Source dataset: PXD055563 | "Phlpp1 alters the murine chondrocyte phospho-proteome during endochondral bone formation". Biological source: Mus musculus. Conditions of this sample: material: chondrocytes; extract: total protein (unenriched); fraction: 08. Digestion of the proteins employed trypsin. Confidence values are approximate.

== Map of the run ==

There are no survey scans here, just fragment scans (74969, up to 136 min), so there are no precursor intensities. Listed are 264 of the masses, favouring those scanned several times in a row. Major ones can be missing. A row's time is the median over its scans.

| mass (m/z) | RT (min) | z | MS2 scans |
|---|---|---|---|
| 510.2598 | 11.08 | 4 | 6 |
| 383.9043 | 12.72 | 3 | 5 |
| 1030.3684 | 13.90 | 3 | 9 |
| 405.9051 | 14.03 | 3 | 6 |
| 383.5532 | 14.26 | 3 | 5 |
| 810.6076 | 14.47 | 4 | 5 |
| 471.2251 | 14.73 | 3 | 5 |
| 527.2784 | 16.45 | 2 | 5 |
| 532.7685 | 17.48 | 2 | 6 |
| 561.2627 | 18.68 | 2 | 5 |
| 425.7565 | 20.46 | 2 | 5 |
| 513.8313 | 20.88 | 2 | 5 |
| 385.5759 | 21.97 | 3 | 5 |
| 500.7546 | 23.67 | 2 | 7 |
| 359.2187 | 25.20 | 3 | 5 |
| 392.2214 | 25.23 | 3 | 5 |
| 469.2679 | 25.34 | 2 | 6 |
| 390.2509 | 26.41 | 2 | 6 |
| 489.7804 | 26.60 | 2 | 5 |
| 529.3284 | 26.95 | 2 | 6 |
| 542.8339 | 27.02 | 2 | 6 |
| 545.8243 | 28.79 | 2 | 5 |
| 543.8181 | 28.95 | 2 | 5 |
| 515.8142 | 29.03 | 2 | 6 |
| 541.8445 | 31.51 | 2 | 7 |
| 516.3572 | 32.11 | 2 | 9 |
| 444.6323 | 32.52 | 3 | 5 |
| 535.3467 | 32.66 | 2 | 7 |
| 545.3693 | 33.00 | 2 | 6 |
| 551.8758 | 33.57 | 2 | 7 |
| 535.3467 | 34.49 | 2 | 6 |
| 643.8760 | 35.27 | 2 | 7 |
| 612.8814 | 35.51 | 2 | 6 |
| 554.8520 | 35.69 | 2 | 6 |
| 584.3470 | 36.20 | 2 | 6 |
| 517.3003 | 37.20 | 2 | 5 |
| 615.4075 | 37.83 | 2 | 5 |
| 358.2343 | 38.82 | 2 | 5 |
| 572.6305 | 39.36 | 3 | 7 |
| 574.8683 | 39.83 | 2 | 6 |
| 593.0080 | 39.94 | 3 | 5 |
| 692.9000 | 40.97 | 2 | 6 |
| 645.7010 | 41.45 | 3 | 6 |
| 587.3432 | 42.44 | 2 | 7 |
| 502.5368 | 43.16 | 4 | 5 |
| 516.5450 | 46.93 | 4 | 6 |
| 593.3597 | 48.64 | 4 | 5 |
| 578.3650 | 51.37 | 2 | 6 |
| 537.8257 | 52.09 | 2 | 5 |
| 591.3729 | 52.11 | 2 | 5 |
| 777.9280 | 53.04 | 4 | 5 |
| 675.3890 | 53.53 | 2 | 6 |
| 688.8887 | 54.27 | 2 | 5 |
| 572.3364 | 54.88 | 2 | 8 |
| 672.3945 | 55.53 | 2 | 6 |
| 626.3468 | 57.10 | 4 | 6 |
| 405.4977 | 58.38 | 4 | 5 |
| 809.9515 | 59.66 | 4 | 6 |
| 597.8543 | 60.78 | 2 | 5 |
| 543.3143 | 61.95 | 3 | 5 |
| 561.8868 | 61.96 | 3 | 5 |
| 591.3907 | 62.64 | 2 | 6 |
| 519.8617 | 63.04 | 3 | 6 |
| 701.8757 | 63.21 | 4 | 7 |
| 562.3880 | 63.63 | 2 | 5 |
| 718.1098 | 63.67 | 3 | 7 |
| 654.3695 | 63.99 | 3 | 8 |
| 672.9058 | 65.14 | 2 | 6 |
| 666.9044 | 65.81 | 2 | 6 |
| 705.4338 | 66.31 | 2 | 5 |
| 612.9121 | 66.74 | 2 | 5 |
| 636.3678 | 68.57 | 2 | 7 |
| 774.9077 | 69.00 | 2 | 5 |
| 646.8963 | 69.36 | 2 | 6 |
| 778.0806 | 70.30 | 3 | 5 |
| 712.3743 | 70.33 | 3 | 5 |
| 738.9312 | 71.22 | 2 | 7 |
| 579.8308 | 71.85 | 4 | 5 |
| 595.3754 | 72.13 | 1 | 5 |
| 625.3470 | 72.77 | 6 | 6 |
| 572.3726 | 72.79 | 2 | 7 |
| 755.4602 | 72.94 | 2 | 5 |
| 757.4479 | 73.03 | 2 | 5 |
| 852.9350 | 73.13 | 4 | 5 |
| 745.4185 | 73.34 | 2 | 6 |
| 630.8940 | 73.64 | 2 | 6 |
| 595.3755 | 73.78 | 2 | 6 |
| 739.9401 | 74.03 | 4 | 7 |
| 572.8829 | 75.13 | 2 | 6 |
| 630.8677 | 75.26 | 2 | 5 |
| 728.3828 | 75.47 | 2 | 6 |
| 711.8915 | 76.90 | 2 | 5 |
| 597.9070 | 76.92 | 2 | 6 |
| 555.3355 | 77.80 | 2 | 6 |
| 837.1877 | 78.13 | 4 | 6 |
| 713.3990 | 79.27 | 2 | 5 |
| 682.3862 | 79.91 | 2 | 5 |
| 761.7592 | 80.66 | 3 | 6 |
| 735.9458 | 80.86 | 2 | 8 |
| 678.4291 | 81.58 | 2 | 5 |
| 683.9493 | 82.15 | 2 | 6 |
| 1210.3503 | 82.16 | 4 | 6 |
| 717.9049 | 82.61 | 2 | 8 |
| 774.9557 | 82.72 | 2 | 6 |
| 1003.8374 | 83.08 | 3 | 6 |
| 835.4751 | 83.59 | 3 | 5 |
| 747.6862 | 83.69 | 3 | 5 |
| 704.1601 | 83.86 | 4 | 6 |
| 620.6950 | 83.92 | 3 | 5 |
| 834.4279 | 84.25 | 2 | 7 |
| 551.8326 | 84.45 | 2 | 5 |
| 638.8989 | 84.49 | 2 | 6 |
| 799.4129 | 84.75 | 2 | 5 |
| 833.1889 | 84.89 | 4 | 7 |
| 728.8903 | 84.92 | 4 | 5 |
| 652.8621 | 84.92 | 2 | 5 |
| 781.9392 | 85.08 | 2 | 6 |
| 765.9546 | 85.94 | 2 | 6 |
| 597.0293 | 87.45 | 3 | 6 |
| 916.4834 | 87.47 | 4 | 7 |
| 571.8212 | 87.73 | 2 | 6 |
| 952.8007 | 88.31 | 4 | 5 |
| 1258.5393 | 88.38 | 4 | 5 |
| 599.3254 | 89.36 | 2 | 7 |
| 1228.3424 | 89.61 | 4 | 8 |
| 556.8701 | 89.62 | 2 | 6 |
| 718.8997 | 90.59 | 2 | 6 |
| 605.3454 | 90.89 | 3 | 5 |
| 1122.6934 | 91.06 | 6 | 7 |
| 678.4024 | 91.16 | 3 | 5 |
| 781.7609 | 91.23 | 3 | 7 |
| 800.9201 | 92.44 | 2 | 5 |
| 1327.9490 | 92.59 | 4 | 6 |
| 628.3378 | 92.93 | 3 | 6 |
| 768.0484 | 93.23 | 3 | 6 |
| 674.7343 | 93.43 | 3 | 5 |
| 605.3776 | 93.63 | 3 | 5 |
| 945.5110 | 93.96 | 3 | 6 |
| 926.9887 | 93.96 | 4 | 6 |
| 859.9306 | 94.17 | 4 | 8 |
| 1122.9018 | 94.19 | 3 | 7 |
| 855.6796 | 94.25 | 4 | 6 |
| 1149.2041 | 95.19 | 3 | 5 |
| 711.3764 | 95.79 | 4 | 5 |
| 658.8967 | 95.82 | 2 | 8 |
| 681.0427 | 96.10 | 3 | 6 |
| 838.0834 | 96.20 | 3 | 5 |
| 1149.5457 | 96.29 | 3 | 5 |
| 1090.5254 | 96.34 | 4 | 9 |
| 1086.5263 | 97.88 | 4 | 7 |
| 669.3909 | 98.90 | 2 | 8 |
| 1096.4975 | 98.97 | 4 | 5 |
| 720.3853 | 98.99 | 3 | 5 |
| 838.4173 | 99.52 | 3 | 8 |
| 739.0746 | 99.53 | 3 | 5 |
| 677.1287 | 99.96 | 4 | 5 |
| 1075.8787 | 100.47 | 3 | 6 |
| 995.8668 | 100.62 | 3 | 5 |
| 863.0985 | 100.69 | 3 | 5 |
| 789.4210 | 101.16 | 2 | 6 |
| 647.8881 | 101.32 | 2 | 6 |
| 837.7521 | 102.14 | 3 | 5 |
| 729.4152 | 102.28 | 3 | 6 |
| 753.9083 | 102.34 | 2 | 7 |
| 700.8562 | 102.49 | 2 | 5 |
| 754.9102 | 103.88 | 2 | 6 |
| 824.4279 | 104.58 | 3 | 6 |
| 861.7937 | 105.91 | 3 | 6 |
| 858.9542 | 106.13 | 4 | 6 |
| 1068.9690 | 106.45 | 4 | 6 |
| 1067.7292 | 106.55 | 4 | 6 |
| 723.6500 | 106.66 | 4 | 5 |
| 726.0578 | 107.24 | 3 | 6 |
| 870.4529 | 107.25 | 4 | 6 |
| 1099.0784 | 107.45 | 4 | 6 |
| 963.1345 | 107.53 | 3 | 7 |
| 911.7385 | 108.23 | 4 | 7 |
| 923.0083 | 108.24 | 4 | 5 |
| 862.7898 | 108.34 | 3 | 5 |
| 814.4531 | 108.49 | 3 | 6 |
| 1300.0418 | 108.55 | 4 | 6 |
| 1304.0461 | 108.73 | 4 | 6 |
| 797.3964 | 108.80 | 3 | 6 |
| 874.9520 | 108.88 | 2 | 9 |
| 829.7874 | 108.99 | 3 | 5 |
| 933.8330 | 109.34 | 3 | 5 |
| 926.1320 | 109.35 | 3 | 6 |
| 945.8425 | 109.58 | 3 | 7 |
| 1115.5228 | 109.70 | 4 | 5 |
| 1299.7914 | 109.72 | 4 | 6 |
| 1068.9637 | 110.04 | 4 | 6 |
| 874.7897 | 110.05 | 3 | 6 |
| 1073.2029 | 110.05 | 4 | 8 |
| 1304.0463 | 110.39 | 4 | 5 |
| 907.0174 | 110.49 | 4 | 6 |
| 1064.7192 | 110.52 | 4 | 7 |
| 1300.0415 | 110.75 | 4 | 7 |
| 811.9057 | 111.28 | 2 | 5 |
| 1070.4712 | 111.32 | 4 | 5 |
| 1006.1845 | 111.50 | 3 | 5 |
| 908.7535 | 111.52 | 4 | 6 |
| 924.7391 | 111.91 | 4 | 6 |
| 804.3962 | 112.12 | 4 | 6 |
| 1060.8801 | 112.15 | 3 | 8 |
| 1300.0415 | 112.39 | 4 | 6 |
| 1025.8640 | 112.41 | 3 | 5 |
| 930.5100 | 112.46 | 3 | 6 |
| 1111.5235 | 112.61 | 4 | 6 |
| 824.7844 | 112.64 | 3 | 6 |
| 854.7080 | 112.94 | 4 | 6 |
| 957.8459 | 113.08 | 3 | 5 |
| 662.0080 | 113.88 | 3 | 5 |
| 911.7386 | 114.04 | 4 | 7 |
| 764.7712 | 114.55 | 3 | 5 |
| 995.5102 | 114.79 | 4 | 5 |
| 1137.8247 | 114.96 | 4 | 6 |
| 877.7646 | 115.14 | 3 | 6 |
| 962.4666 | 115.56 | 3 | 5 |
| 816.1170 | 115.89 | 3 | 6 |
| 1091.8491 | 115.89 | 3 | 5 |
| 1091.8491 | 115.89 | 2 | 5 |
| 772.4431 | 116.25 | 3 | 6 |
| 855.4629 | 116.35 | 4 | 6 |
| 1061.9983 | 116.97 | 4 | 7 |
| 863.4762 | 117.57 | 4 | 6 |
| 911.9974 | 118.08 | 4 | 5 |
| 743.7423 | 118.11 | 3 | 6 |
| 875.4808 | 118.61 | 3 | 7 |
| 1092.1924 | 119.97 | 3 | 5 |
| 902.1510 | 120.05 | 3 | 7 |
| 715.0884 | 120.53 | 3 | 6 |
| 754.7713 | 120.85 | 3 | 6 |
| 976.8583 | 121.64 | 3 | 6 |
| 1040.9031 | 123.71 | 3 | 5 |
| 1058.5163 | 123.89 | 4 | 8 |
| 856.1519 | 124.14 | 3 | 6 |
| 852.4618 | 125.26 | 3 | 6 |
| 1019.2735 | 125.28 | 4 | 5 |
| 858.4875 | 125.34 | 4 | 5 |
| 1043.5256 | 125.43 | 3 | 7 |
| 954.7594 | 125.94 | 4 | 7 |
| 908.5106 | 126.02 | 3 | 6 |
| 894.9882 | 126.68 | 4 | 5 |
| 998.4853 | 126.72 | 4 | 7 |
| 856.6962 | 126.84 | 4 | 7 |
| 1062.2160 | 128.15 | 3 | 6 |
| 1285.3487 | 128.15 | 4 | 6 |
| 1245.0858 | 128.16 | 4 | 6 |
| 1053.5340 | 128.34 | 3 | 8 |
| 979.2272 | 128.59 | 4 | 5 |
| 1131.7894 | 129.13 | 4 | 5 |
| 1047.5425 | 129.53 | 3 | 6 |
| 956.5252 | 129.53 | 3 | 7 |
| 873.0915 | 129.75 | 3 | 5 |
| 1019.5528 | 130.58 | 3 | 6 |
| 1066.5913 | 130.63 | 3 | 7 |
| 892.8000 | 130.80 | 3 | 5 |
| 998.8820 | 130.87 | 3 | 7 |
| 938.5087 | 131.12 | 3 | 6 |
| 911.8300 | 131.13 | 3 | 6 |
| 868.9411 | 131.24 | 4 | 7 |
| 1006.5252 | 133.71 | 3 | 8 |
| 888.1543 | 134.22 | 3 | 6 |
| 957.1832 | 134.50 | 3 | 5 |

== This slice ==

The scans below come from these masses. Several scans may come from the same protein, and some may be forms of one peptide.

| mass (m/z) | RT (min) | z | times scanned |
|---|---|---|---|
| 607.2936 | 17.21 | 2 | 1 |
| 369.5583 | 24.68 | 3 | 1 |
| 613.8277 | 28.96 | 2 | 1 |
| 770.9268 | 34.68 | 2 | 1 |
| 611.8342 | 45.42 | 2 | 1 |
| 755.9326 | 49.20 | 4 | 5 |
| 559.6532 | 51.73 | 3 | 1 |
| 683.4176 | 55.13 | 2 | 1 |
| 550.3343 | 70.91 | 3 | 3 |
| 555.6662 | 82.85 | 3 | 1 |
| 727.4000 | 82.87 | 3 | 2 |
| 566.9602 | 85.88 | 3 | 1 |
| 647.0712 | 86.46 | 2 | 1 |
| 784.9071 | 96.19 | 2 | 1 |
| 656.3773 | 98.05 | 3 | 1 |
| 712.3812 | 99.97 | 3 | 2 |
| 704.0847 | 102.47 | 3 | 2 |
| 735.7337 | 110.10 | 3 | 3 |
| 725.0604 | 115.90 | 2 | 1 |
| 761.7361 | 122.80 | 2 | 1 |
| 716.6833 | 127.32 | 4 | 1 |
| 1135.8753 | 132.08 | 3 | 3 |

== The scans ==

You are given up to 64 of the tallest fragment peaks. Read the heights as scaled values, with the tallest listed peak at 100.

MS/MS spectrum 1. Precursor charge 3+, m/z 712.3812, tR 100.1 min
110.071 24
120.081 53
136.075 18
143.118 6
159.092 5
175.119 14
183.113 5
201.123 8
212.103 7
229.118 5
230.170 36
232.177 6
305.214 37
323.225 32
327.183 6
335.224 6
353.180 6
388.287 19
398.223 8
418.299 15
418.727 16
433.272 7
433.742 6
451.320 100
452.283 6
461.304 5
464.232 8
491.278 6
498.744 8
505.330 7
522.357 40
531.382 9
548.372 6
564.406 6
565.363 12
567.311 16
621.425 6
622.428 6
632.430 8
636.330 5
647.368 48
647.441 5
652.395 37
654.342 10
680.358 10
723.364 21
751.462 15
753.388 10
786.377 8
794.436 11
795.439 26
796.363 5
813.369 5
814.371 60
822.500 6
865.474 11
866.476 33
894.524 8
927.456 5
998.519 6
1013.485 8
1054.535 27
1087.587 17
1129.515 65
Rank 1: [TMTpro]-FDSC[Carbamidomethyl]LSDLAAVSNK[TMTpro]
Assignment confidence: 99%
Lower-ranked matches: -
Source protein: Conserved oligomeric Golgi complex subunit 4 (Cog4, Q8R1U1)
Fragment assignments:
ion	m/z
imm. F	120.081
intact tag	305.214
y_1	451.320
b_1	452.283
y_2	565.363
b_2	567.311
b_3-H2O	636.330
y_3	652.395
b_3	654.342
y_4	751.462
a_4	786.377
b_4-H2O	796.363
b_4	814.371
y_5	822.500
b_5	927.456
b_7	1129.515

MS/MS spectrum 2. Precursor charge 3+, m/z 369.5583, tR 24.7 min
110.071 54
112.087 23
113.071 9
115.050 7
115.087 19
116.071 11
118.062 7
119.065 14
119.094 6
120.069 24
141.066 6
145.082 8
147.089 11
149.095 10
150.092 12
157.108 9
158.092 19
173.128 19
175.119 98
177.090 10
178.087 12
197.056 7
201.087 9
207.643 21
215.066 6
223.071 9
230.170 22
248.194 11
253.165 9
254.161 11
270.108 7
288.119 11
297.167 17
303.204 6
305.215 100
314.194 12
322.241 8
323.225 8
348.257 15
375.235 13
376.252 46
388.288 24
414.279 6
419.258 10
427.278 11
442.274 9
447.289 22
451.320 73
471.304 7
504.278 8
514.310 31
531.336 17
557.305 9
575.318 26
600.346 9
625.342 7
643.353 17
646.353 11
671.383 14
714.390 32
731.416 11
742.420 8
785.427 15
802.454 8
Rank 1: [TMTpro]-AAESIRR
Assignment confidence: 65%
Lower-ranked matches: anything else (prob. 35%)
Fragment assignments:
ion	m/z
imm. R-NH3	112.087
y_1-H2O	157.108
y_1-NH3	158.092
y_1	175.119
internal AES-H2O	270.108
internal AES	288.119
intact tag	305.215
y_2-NH3	314.194
a_1	348.257
b_1	376.252
y_3-NH3	427.278
b_2	447.289
y_4-NH3	514.310
y_4	531.336
y_5-NH3	643.353
y_6-NH3	714.390
y_6	731.416

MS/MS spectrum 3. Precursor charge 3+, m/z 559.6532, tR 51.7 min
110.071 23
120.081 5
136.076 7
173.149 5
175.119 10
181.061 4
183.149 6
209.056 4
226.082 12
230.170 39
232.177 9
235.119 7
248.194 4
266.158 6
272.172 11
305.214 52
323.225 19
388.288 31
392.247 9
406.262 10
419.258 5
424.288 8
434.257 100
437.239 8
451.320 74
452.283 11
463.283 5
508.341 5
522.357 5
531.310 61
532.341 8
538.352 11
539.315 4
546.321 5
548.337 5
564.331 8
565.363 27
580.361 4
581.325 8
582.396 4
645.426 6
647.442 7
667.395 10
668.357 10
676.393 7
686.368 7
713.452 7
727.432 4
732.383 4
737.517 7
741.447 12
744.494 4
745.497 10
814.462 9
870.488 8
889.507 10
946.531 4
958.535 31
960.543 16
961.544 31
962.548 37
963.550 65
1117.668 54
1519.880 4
Rank 1: [TMTpro]-EPPLENQNK[TMTpro]
Assignment confidence: 95%
Lower-ranked matches: -
Source protein: DNA-directed RNA polymerase I subunit RPA49 (Polr1e, Q8K202)
Fragment assignments:
ion	m/z
intact tag	305.214
a_1	406.262
b_1	434.257
internal PPLE	437.239
y_1	451.320
b_2	531.310
y_2-NH3	548.337
y_2	565.363
y_3-NH3	676.393
a_4	713.452
b_4	741.447
b_5	870.488

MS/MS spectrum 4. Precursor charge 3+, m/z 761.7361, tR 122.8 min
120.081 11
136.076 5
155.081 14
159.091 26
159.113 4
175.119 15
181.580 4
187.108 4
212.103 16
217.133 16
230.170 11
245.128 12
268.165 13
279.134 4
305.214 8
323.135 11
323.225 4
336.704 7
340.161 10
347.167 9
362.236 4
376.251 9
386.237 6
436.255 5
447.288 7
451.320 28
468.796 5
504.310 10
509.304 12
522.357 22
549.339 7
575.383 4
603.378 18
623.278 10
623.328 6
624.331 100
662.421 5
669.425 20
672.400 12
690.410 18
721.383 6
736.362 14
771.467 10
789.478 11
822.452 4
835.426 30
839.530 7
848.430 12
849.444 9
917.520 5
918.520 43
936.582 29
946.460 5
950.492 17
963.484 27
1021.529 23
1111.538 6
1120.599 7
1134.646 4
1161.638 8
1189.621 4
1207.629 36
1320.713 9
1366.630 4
Rank 1: [TMTpro]-GFDPNQISVATLLFEGDR
Assignment confidence: 99%
Lower-ranked matches: -
Source protein: Alkyldihydroxyacetonephosphate synthase, peroxisomal (Agps, Q8C0I1)
Fragment assignments:
ion	m/z
imm. F	120.081
internal SV-CO	159.113
y_1	175.119
internal SV	187.108
internal PN	212.103
intact tag	305.214
internal PNQ	340.161
y_3	347.167
b_1	362.236
b_2	509.304
y_5	623.278
b_3	624.331
b_4	721.383
y_6	736.362
b_5	835.426
y_7	849.444
b_6-NH3	946.460
y_8	950.492
b_6	963.484
y_9	1021.529
y_10	1120.599
y_11-H2O	1189.621
y_11	1207.629
y_12	1320.713
Likely co-fragmented peptide: [TMTpro]-AAGVSVEPFWPGLFAK[TMTpro], charge 3, m/z 762.10; its peaks: b_2 447.288, y_1 451.320, b_3 504.310, y_2 522.357, b_4 603.378, y_3 669.425, b_5 690.410, b_6 789.478, y_5 839.530, b_7 918.520, y_6 936.582

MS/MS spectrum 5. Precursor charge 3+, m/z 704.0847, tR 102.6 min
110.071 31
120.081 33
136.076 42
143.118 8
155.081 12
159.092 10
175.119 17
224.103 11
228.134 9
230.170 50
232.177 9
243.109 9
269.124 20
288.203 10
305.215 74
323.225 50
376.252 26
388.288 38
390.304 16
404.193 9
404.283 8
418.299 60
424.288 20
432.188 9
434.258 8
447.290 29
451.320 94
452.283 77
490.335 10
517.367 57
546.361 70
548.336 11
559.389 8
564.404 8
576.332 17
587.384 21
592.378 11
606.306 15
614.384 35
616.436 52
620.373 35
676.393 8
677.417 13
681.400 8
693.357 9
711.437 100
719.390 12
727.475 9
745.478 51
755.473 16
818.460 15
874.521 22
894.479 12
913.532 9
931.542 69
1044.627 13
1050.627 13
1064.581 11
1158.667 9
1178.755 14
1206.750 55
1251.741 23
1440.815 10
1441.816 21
Rank 1: [TMTpro]-LVVEEGLNQLPYK[TMTpro]
Assignment confidence: 99%
Lower-ranked matches: -
Source protein: Uracil phosphoribosyltransferase homolog (Uprt, B1AVZ0)
Fragment assignments:
ion	m/z
imm. Y	136.076
intact tag	305.215
a_1	390.304
b_1	418.299
y_1	451.320
b_2	517.367
y_2	614.384
b_3	616.436
y_3	711.437
b_4	745.478
b_5	874.521
b_6-H2O	913.532
b_6	931.542
b_7	1044.627
b_8	1158.667

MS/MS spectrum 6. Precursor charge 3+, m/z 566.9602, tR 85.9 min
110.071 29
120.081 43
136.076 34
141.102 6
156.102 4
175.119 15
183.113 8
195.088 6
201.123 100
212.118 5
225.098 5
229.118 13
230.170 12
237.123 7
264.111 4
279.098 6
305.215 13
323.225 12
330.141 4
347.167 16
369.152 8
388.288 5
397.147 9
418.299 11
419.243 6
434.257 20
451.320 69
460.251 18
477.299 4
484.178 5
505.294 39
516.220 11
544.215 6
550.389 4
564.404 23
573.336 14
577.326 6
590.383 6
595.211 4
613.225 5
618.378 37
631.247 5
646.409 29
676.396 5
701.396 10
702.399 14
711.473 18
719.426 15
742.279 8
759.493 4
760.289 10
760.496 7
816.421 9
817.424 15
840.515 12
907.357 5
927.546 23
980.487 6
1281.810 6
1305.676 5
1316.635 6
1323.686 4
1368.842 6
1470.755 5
Rank 1: DLFSDGHSEFLK[TMTpro]
Assignment confidence: 99%
Lower-ranked matches: -
Source protein: Protein disulfide-isomerase A3 (Pdia3, P27773)
Fragment assignments:
ion	m/z
imm. H	110.071
imm. F	120.081
a_2	201.123
b_2	229.118
intact tag	305.215
internal SDGH	397.147
y_1	451.320
y_2	564.404
y_3	711.473
y_4	840.515
y_5	927.546
y_9-H2O	1305.676
y_9	1323.686
y_10	1470.755

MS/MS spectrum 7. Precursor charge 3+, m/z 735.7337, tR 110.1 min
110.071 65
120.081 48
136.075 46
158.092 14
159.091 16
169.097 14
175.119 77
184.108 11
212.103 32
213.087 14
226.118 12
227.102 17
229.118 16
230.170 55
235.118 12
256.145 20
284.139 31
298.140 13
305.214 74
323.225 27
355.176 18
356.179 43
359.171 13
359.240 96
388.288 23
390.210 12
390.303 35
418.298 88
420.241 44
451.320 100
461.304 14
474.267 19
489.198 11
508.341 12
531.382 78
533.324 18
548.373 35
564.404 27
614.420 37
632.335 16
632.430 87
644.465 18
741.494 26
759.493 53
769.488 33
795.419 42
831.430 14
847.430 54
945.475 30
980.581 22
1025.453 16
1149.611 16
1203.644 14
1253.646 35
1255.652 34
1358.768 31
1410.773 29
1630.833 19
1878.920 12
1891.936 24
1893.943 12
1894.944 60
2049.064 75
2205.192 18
Rank 1: [TMTpro]-DLFDMK[TMTpro]PFEDALR
Assignment confidence: 99%
Lower-ranked matches: -
Source protein: SHC-transforming protein 1 (Shc1, P98083) (or a close relative)
Fragment assignments:
ion	m/z
imm. F	120.081
y_1-NH3	158.092
y_1	175.119
intact tag	305.214
y_3	359.240
b_1	420.241
y_4	474.267
internal PFED	489.198
b_2	533.324
b_4	795.419
y_7	847.430
b_6	1358.768
y_9	1410.773
precursor	2205.192

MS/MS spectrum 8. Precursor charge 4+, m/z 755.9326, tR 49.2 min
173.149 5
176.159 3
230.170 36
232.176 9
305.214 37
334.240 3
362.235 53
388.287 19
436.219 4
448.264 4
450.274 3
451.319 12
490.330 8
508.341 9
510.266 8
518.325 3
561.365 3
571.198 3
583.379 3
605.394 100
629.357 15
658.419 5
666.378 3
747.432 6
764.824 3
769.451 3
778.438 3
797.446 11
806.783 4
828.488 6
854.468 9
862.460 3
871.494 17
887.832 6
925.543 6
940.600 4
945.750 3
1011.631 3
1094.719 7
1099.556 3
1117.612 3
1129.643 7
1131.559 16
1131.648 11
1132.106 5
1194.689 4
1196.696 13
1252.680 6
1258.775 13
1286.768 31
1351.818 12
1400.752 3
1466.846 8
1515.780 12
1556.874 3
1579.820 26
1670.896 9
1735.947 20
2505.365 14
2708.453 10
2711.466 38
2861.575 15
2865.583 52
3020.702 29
Rank 1: none found

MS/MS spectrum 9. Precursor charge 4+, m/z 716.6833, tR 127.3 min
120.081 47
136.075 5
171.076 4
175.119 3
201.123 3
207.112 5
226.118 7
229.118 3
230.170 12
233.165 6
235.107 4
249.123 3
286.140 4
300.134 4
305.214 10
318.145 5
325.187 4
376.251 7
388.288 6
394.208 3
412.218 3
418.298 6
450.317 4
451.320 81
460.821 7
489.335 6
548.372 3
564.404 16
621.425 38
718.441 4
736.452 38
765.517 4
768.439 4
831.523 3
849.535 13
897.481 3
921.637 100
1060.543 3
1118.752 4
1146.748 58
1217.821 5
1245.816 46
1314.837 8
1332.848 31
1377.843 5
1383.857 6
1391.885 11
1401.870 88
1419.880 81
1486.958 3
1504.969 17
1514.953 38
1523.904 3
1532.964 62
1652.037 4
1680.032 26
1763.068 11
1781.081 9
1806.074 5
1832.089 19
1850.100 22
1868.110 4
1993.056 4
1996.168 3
Rank 1: [TMTpro]-ALK[TMTpro]PQVSSIFTSFLDGLK[TMTpro]
Assignment confidence: 99%
Lower-ranked matches: -
Source protein: Alkyldihydroxyacetonephosphate synthase, peroxisomal (Agps, Q8C0I1)
Fragment assignments:
ion	m/z
imm. F	120.081
internal SI	201.123
internal SF-CO	207.112
internal PQ	226.118
internal LD	229.118
internal SF	235.107
internal FT	249.123
internal LDG	286.140
intact tag	305.214
internal PQV	325.187
b_1	376.251
internal PQVS	412.218
y_1	451.320
b_2	489.335
y_2	564.404
y_3	621.425
y_4-H2O	718.441
y_4	736.452
y_5-H2O	831.523
y_5	849.535
b_3	921.637
a_5	1118.752
b_5	1146.748
a_6	1217.821
b_6	1245.816
b_7-H2O	1314.837
b_7	1332.848
a_8	1391.885
b_8-H2O	1401.870
b_8	1419.880
a_9	1504.969
b_9-H2O	1514.953
b_9	1532.964
a_10	1652.037
b_10	1680.032
b_11-H2O	1763.068
b_11	1781.081
b_12-H2O	1850.100
b_12	1868.110

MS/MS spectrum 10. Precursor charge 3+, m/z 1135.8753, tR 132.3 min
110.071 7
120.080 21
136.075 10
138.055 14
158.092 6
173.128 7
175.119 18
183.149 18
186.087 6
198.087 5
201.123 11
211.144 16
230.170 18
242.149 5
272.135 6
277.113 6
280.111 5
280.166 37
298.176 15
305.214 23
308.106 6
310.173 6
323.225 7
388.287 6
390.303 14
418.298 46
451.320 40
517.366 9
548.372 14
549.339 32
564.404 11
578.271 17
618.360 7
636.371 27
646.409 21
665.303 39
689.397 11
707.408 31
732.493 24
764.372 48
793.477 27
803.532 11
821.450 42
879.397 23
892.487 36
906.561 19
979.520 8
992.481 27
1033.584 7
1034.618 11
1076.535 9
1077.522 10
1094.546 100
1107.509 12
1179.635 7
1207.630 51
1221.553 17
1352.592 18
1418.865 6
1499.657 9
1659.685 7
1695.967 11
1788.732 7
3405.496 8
Rank 1: [TMTpro]-LMSANASDLPLSIEC[Carbamidomethyl]FMNDIDVSGTMNR
Assignment confidence: 99%
Lower-ranked matches: -
Source protein: Heat shock 70 kDa protein 4 (Hspa4, Q61316)
Fragment assignments:
ion	m/z
imm. F	120.080
y_1-NH3	158.092
internal LS-CO	173.128
y_1	175.119
internal LP-CO	183.149
internal AN	186.087
internal LS	201.123
internal LP	211.144
y_2-NH3	272.135
internal C[Carbamidomethyl]F-CO	280.111
internal PLS-H2O	280.166
internal PLS	298.176
intact tag	305.214
internal C[Carbamidomethyl]F	308.106
a_1	390.303
b_1	418.298
b_2	549.339
y_5	578.271
b_3-H2O	618.360
b_3	636.371
y_6	665.303
b_4-H2O	689.397
b_4	707.408
y_7	764.372
b_5	821.450
y_8	879.397
b_6	892.487
b_7	979.520
y_9	992.481
b_8-H2O	1076.535
b_8-NH3	1077.522
b_8	1094.546
y_10	1107.509
a_9	1179.635
b_9	1207.630
y_11	1221.553
y_12	1352.592
y_13	1499.657
y_14	1659.685
y_15	1788.732

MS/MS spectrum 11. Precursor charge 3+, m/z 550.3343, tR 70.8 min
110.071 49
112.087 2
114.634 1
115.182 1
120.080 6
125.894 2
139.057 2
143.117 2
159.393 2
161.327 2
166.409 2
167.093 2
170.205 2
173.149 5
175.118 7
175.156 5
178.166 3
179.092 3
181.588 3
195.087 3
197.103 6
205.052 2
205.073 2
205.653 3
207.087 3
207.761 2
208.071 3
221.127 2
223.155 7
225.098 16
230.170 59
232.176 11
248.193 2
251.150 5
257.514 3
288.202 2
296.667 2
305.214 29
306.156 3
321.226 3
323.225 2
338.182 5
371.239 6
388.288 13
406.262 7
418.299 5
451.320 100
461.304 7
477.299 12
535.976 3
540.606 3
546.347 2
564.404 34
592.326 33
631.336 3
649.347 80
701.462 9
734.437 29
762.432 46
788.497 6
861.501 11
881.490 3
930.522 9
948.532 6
Rank 1: [TMTpro]-TADGIVSHLK[TMTpro]
Assignment confidence: 99%
Lower-ranked matches: -
Source protein: Protein disulfide-isomerase A3 (Pdia3, P27773)
Fragment assignments:
ion	m/z
imm. H	110.071
internal SH-CO	197.103
internal SH-H2O	207.087
internal HL-CO	223.155
internal SH	225.098
internal HL	251.150
intact tag	305.214
internal SHL	338.182
b_1	406.262
y_1	451.320
b_2	477.299
y_2	564.404
b_3	592.326
b_4-H2O	631.336
b_4	649.347
y_3	701.462
a_5	734.437
b_5	762.432
y_4	788.497
b_6	861.501
b_7-H2O	930.522
b_7	948.532

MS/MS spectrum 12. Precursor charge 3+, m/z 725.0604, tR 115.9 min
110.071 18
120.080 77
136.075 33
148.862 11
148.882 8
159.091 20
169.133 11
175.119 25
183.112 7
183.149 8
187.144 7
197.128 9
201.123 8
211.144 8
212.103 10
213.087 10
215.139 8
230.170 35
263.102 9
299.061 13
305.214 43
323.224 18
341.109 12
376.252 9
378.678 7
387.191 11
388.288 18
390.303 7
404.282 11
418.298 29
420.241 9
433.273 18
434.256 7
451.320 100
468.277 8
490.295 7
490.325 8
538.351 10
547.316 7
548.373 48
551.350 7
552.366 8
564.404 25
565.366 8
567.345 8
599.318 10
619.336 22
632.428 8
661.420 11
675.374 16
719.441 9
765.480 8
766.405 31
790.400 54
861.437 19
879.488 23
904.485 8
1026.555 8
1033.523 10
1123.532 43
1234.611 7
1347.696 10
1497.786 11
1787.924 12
Rank 1: [TMTpro]-ANEFIFLELNSSISQR via the M+1 peak
Assignment confidence: 99%
Lower-ranked matches: -
Source protein: Sentrin-specific protease 7 (Senp7, Q8BUH8)
Fragment assignments:
ion	m/z
imm. F	120.080
y_1	175.119
intact tag	305.214
b_1	376.252
b_2	490.295
b_3	619.336
b_4	766.405
b_5	879.488
y_8	904.485
b_6	1026.555
y_9	1033.523

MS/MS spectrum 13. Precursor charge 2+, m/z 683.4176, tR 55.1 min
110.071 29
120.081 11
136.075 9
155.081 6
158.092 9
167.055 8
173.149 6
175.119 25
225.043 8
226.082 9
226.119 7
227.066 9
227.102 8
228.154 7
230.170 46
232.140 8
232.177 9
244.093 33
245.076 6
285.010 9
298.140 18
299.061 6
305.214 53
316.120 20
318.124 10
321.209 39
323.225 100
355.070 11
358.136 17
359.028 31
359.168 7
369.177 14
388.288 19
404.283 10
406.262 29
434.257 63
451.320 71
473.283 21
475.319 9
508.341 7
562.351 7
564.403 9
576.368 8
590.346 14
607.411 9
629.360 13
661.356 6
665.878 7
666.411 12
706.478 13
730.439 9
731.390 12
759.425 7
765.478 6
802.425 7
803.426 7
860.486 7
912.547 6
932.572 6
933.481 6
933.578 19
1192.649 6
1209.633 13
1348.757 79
Rank 1: [TMTpro]-EPEAAIK[TMTpro]
Assignment confidence: 98%
Lower-ranked matches: -
Source protein: DNA (cytosine-5)-methyltransferase 1 (Dnmt1, P13864)
Fragment assignments:
ion	m/z
intact tag	305.214
a_1	406.262
b_1	434.257
y_1	451.320
y_2	564.403
y_4	706.478
b_4	731.390
b_5	802.425
b_5 13C	803.426
y_6	932.572

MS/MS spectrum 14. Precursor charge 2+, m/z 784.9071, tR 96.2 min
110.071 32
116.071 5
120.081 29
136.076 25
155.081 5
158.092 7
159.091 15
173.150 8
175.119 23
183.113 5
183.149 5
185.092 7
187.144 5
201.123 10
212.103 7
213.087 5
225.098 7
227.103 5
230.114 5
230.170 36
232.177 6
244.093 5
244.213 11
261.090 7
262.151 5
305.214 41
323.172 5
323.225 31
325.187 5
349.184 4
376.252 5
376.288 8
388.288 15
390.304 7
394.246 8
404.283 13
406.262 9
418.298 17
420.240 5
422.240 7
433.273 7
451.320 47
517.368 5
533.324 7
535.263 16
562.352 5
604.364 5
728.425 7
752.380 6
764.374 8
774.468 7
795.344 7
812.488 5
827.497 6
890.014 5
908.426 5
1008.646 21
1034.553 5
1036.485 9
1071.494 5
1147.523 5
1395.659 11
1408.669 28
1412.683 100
Rank 1: [TMTpro]-VEQLMEWSSR
Assignment confidence: 99%
Lower-ranked matches: -
Source protein: Dolichyl-diphosphooligosaccharide--protein glycosyltransferase subunit TUSC3 (Tusc3, Q8BTV1)
Fragment assignments:
ion	m/z
y_1-NH3	158.092
imm. W	159.091
y_1	175.119
y_2	262.151
intact tag	305.214
y_3	349.184
a_1	376.288
b_1	404.283
b_2	533.324
y_4	535.263
b_4	774.468
y_6	795.344
y_7	908.426
b_6	1034.553
y_8	1036.485
y_9-H2O	1147.523

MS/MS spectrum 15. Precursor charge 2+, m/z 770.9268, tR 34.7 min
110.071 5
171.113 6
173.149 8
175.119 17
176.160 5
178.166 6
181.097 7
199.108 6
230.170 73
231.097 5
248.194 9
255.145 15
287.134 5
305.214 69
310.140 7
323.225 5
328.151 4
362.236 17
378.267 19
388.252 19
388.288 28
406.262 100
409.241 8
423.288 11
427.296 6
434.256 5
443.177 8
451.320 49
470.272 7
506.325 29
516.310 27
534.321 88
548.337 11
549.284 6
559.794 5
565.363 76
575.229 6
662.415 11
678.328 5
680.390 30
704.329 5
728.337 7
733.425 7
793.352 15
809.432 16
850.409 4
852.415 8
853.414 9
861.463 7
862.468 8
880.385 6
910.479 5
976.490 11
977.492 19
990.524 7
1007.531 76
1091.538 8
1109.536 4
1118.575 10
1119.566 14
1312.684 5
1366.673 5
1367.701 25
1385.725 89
Rank 1: [TMTpro]-TQPTEDNK[TMTpro]
Assignment confidence: 99%
Lower-ranked matches: -
Source protein: DNA (cytosine-5)-methyltransferase 1 (Dnmt1, P13864)
Fragment assignments:
ion	m/z
internal PT-CO	171.113
internal PT-H2O	181.097
internal PT	199.108
internal TE	231.097
intact tag	305.214
internal PTE-H2O	310.140
internal PTE	328.151
a_1	378.267
b_1	406.262
internal PTED	443.177
y_1	451.320
a_2	506.325
b_2-H2O	516.310
b_2	534.321
y_2-NH3	548.337
y_2	565.363
y_3	680.390
y_4	809.432
b_5	861.463
y_5	910.479
b_6	976.490
y_6	1007.531
y_7-NH3	1118.575

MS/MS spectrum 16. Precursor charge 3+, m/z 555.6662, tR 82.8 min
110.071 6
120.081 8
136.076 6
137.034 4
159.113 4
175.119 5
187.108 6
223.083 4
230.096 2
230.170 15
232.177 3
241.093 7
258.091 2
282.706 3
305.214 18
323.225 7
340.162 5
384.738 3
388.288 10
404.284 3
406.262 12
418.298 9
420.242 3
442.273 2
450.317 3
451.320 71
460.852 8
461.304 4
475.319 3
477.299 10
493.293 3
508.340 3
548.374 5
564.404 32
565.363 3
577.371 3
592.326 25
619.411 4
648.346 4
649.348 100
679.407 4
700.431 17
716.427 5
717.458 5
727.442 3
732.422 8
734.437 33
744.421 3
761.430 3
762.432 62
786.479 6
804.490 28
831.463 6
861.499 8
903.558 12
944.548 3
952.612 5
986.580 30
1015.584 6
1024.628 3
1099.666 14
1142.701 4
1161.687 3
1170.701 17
Against scan 11, the neutral mass is about 16.00 Da heavier. Recurring here: that scan's b_1, b_2, b_3, b_4, b_5, b_6, y_1 and y_2. Moved by the same mass: scan 11's y_3 to 717.458, y_4 to 804.490.
Rank 1: [TMTpro]-TADGIVSH[Oxidation]LK[TMTpro]
Assignment confidence: 90%
Lower-ranked matches: -
Source protein: Protein disulfide-isomerase A3 (Pdia3, P27773)
Fragment assignments:
ion	m/z
imm. H	110.071
internal VS-CO	159.113
internal VS	187.108
internal SH[Oxidation]-H2O	223.083
internal SH[Oxidation]	241.093
y_2++	282.706
intact tag	305.214
internal VSH[Oxidation]	340.162
b_1	406.262
y_1	451.320
b_2	477.299
y_2	564.404
b_3	592.326
b_4	649.348
y_3-NH3	700.431
y_3	717.458
a_5	734.437
b_5-H2O	744.421
b_5	762.432
y_4-H2O	786.479
y_4	804.490
b_6	861.499
y_5	903.558

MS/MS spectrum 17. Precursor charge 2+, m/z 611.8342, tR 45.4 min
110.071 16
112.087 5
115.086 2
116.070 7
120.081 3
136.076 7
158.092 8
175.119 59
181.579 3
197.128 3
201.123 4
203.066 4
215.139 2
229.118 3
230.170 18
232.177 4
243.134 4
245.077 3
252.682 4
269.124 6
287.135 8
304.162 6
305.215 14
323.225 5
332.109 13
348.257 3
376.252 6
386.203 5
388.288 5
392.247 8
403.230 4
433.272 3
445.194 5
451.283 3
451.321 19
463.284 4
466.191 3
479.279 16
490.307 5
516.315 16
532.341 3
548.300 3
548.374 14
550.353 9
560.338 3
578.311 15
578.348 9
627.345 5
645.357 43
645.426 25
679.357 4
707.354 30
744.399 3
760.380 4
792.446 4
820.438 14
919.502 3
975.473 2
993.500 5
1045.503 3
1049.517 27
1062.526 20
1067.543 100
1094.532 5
Rank 1: [TMTpro]-ASDELVER
Assignment confidence: 99%
Lower-ranked matches: -
Source protein: Sentrin-specific protease 7 (Senp7, Q8BUH8)
Fragment assignments:
ion	m/z
imm. R-NH3	112.087
y_1-NH3	158.092
y_1	175.119
y_2-NH3	287.135
y_2	304.162
intact tag	305.215
internal SDE	332.109
a_1	348.257
b_1	376.252
y_3-NH3	386.203
y_3	403.230
internal SDEL	445.194
b_2	463.284
y_4	516.315
b_3	578.311
y_5-H2O	627.345
y_5	645.357
a_4	679.357
b_4	707.354
y_6	760.380
a_5	792.446
b_5	820.438
b_6	919.502

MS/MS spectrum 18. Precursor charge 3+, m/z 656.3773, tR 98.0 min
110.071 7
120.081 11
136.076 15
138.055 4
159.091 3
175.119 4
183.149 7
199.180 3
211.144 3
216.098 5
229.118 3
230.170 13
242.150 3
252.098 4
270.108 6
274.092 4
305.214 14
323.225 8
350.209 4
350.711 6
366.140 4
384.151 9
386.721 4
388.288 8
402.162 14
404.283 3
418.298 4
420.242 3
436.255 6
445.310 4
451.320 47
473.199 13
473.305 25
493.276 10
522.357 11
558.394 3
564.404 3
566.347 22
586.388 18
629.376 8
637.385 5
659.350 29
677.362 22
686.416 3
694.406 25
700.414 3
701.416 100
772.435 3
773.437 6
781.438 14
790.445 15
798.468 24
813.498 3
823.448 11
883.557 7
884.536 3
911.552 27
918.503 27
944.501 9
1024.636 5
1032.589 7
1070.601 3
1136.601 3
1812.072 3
Rank 1: [TMTpro]-MGPSLQLIEGDAK[TMTpro]
Assignment confidence: 99%
Lower-ranked matches: -
Source protein: Conserved oligomeric Golgi complex subunit 4 (Cog4, Q8R1U1)
Fragment assignments:
ion	m/z
intact tag	305.214
b_1	436.255
y_1	451.320
b_2	493.276
y_2	522.357
y_3	637.385
b_4-H2O	659.350
b_4	677.362
y_4	694.406
b_5-H2O	772.435
b_5	790.445
y_5	823.448
b_6	918.503
y_7-NH3	1032.589

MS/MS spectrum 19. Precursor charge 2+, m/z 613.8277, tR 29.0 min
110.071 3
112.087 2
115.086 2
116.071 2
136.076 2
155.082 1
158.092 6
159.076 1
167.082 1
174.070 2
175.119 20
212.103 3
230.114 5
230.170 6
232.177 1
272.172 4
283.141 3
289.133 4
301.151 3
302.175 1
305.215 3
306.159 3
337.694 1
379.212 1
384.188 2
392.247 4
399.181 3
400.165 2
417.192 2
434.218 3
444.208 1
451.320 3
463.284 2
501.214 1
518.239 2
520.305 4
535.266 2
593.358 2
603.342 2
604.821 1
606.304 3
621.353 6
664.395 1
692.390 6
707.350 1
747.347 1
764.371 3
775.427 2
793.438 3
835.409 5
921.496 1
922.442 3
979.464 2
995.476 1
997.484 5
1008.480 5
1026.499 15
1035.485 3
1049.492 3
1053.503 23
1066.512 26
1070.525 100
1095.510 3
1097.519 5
Rank 1: [TMTpro]-SAGTATQMR
Assignment confidence: 99%
Lower-ranked matches: -
Source protein: Bcl2-associated agonist of cell death (Bad, Q61337)
Fragment assignments:
ion	m/z
imm. R-NH3	112.087
y_1-NH3	158.092
y_1	175.119
internal AGT-H2O	212.103
internal AGT	230.114
internal ATQ-H2O	283.141
y_2-NH3	289.133
internal ATQ	301.151
intact tag	305.215
y_2	306.159
b_1	392.247
y_3-NH3	417.192
y_3	434.218
b_2	463.284
y_4-NH3	518.239
b_3	520.305
y_4	535.266
a_4	593.358
b_4-H2O	603.342
precursor-H2O++	604.821
y_5	606.304
b_4	621.353
a_5	664.395
b_5	692.390
y_6	707.350
y_7-NH3	747.347
y_7	764.371
b_6-H2O	775.427
b_6	793.438
y_8	835.409
b_7	921.496

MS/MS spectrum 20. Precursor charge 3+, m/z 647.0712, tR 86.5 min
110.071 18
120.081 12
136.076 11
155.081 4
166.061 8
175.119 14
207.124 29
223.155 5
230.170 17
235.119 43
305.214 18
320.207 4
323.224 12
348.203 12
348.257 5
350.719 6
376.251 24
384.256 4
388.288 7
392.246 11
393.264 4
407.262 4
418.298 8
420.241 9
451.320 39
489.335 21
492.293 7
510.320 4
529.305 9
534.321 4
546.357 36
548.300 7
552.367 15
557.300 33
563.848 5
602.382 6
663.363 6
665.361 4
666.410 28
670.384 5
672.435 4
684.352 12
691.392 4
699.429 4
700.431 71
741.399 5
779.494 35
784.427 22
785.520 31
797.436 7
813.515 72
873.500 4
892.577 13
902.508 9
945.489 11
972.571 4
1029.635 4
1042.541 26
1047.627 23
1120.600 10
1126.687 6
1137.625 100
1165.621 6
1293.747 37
Rank 1: [TMTpro]-ALGPGIPHIINTK[TMTpro]
Assignment confidence: 99%
Lower-ranked matches: -
Source protein: DNA-directed RNA polymerase I subunit RPA49 (Polr1e, Q8K202)
Fragment assignments:
ion	m/z
imm. H	110.071
internal GP	155.081
internal PH-CO	207.124
internal PH	235.119
intact tag	305.214
internal IPH	348.203
a_1	348.257
b_1	376.251
y_1	451.320
b_2	489.335
b_3	546.357
y_2	552.367
y_7++	563.848
y_3	666.410
a_5	672.435
b_5	700.431
y_4	779.494
a_6	785.520
b_6	813.515
y_5	892.577
y_6	1029.635
b_8	1047.627
y_7	1126.687
Likely co-fragmented peptide: [TMTpro]-SPIAEAVFR, charge 2, m/z 647.38; its peaks: y_1 175.119, y_4 492.293, b_3 602.382, b_6 873.500, y_8 902.508, b_7 972.571

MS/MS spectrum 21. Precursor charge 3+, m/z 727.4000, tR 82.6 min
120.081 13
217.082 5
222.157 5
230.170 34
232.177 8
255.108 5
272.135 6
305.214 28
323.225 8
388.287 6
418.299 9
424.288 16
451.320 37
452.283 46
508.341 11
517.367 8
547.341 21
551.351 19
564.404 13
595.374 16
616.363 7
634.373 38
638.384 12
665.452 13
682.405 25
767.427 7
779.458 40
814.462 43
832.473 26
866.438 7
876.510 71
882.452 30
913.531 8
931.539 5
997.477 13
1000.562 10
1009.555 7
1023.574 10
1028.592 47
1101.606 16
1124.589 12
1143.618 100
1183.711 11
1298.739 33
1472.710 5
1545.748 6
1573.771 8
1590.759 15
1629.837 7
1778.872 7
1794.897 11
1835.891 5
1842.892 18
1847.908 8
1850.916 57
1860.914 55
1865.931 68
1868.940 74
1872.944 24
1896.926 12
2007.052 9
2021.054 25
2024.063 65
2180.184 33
Rank 1: [TMTpro]-FVSEDDRNTFTLK[TMTpro]
Assignment confidence: 99%
Lower-ranked matches: -
Source protein: Heat shock 70 kDa protein 4 (Hspa4, Q61316)
Fragment assignments:
ion	m/z
imm. F	120.081
intact tag	305.214
a_1	424.288
y_1	451.320
b_1	452.283
b_2	551.351
y_2	564.404
b_3	638.384
y_3	665.452
b_4	767.427
b_5	882.452
b_6	997.477
y_7	1183.711
y_8	1298.739
y_11	1629.837
precursor	2180.184
Likely co-fragmented peptide: [TMTpro]-LESPTVSTLAPPSSGK[TMTpro], charge 3, m/z 727.09; its peaks: y_2 508.341, b_2 547.341, y_3 595.374, b_3 634.373, y_4 682.405, y_5 779.458, b_5 832.473, y_6 876.510, b_6 931.539

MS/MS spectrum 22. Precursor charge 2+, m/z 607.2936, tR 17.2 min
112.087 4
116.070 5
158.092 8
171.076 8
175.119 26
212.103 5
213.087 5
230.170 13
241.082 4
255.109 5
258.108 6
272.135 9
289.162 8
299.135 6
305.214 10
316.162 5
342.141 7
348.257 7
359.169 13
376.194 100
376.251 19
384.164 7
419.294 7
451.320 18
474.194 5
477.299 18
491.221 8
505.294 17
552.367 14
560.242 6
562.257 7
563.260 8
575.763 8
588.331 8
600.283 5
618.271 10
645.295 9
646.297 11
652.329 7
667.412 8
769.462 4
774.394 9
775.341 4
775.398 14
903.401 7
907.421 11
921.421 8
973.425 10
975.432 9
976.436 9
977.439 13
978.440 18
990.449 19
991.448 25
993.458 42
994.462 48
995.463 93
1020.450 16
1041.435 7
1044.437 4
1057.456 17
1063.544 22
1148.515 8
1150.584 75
Rank 1: [TMTpro]-AEM[Oxidation]ADSNR
Assignment confidence: 99%
Lower-ranked matches: -
Source protein: DNA (cytosine-5)-methyltransferase 1 (Dnmt1, P13864)
Fragment assignments:
ion	m/z
imm. R-NH3	112.087
y_1-NH3	158.092
y_1	175.119
y_2-NH3	272.135
y_2	289.162
intact tag	305.214
a_1	348.257
y_3-NH3	359.169
y_3	376.194
b_1	376.251
y_4-NH3	474.194
a_2	477.299
y_4	491.221
b_2	505.294
y_5	562.257
b_3-CH4SO	588.331
y_6-CH4SO	645.295
b_3	652.329
b_5-CH4SO	774.394
b_6-H2O	907.421

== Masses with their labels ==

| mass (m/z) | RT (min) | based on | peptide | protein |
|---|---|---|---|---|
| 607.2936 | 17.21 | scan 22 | [TMTpro]-AEM[Oxidation]ADSNR | Dnmt1 |
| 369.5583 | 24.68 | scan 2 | [TMTpro]-AAESIRR (uncertain) | - |
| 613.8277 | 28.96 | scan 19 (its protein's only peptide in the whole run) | [TMTpro]-SAGTATQMR | Bad (rests on one peptide) |
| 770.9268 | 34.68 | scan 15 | [TMTpro]-TQPTEDNK[TMTpro] | Dnmt1 |
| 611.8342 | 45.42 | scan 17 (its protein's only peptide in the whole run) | [TMTpro]-ASDELVER | Senp7 (rests on one peptide) |
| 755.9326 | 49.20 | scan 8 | unlabelled | - |
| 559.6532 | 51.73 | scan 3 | [TMTpro]-EPPLENQNK[TMTpro] | Polr1e |
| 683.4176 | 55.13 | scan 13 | [TMTpro]-EPEAAIK[TMTpro] | Dnmt1 |
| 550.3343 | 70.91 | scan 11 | [TMTpro]-TADGIVSHLK[TMTpro] | Pdia3 |
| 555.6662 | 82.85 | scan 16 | [TMTpro]-TADGIVSH[Oxidation]LK[TMTpro] | Pdia3 |
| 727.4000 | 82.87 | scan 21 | [TMTpro]-FVSEDDRNTFTLK[TMTpro] | Hspa4 |
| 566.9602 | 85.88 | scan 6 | DLFSDGHSEFLK[TMTpro] | Pdia3 |
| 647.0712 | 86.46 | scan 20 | [TMTpro]-ALGPGIPHIINTK[TMTpro] | Polr1e |
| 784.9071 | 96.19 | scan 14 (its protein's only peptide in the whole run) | [TMTpro]-VEQLMEWSSR | Tusc3 (rests on one peptide) |
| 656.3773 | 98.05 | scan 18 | [TMTpro]-MGPSLQLIEGDAK[TMTpro] | Cog4 |
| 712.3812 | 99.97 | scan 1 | [TMTpro]-FDSC[Carbamidomethyl]LSDLAAVSNK[TMTpro] | Cog4 |
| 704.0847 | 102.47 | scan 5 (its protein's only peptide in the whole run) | [TMTpro]-LVVEEGLNQLPYK[TMTpro] | Uprt (rests on one peptide) |
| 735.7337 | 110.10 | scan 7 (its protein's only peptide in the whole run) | [TMTpro]-DLFDMK[TMTpro]PFEDALR | Shc1 (or a close relative) (rests on one peptide) |
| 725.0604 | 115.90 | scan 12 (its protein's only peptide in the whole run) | [TMTpro]-ANEFIFLELNSSISQR via the M+1 peak | Senp7 (rests on one peptide) |
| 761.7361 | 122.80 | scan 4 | [TMTpro]-GFDPNQISVATLLFEGDR | Agps |
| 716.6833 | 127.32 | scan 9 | [TMTpro]-ALK[TMTpro]PQVSSIFTSFLDGLK[TMTpro] | Agps |
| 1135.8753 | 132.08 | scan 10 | [TMTpro]-LMSANASDLPLSIEC[Carbamidomethyl]FMNDIDVSGTMNR | Hspa4 |

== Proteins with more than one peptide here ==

- Scans 1 and 18: 2 peptides of Conserved oligomeric Golgi complex subunit 4 (Cog4, Q8R1U1). These scans cover residues 80-92 and 586-599 of its 785 residues.
- Scans 3 and 20: 2 peptides of DNA-directed RNA polymerase I subunit RPA49 (Polr1e, Q8K202). These scans cover residues 184-192 and 360-372 of its 482 residues.
- Scans 4 and 9: 2 peptides of Alkyldihydroxyacetonephosphate synthase, peroxisomal (Agps, Q8C0I1). These scans cover residues 418-435 and 444-461 of its 645 residues.
- Scans 6, 11 and 16: 2 peptides of Protein disulfide-isomerase A3 (Pdia3, P27773). These scans cover residues 120-129 and 162-173 of its 505 residues.
- Scans 10 and 21: 2 peptides of Heat shock 70 kDa protein 4 (Hspa4, Q61316). These scans cover residues 276-303 and 640-652 of its 841 residues.
- Scans 12 and 17: 2 peptides of Sentrin-specific protease 7 (Senp7, Q8BUH8). These scans cover residues 604-619 and 780-787 of its 1037 residues.
- Scans 13, 15 and 22: 3 peptides of DNA (cytosine-5)-methyltransferase 1 (Dnmt1, P13864). These scans cover residues 117-124, 886-893 and 1132-1138 of its 1620 residues.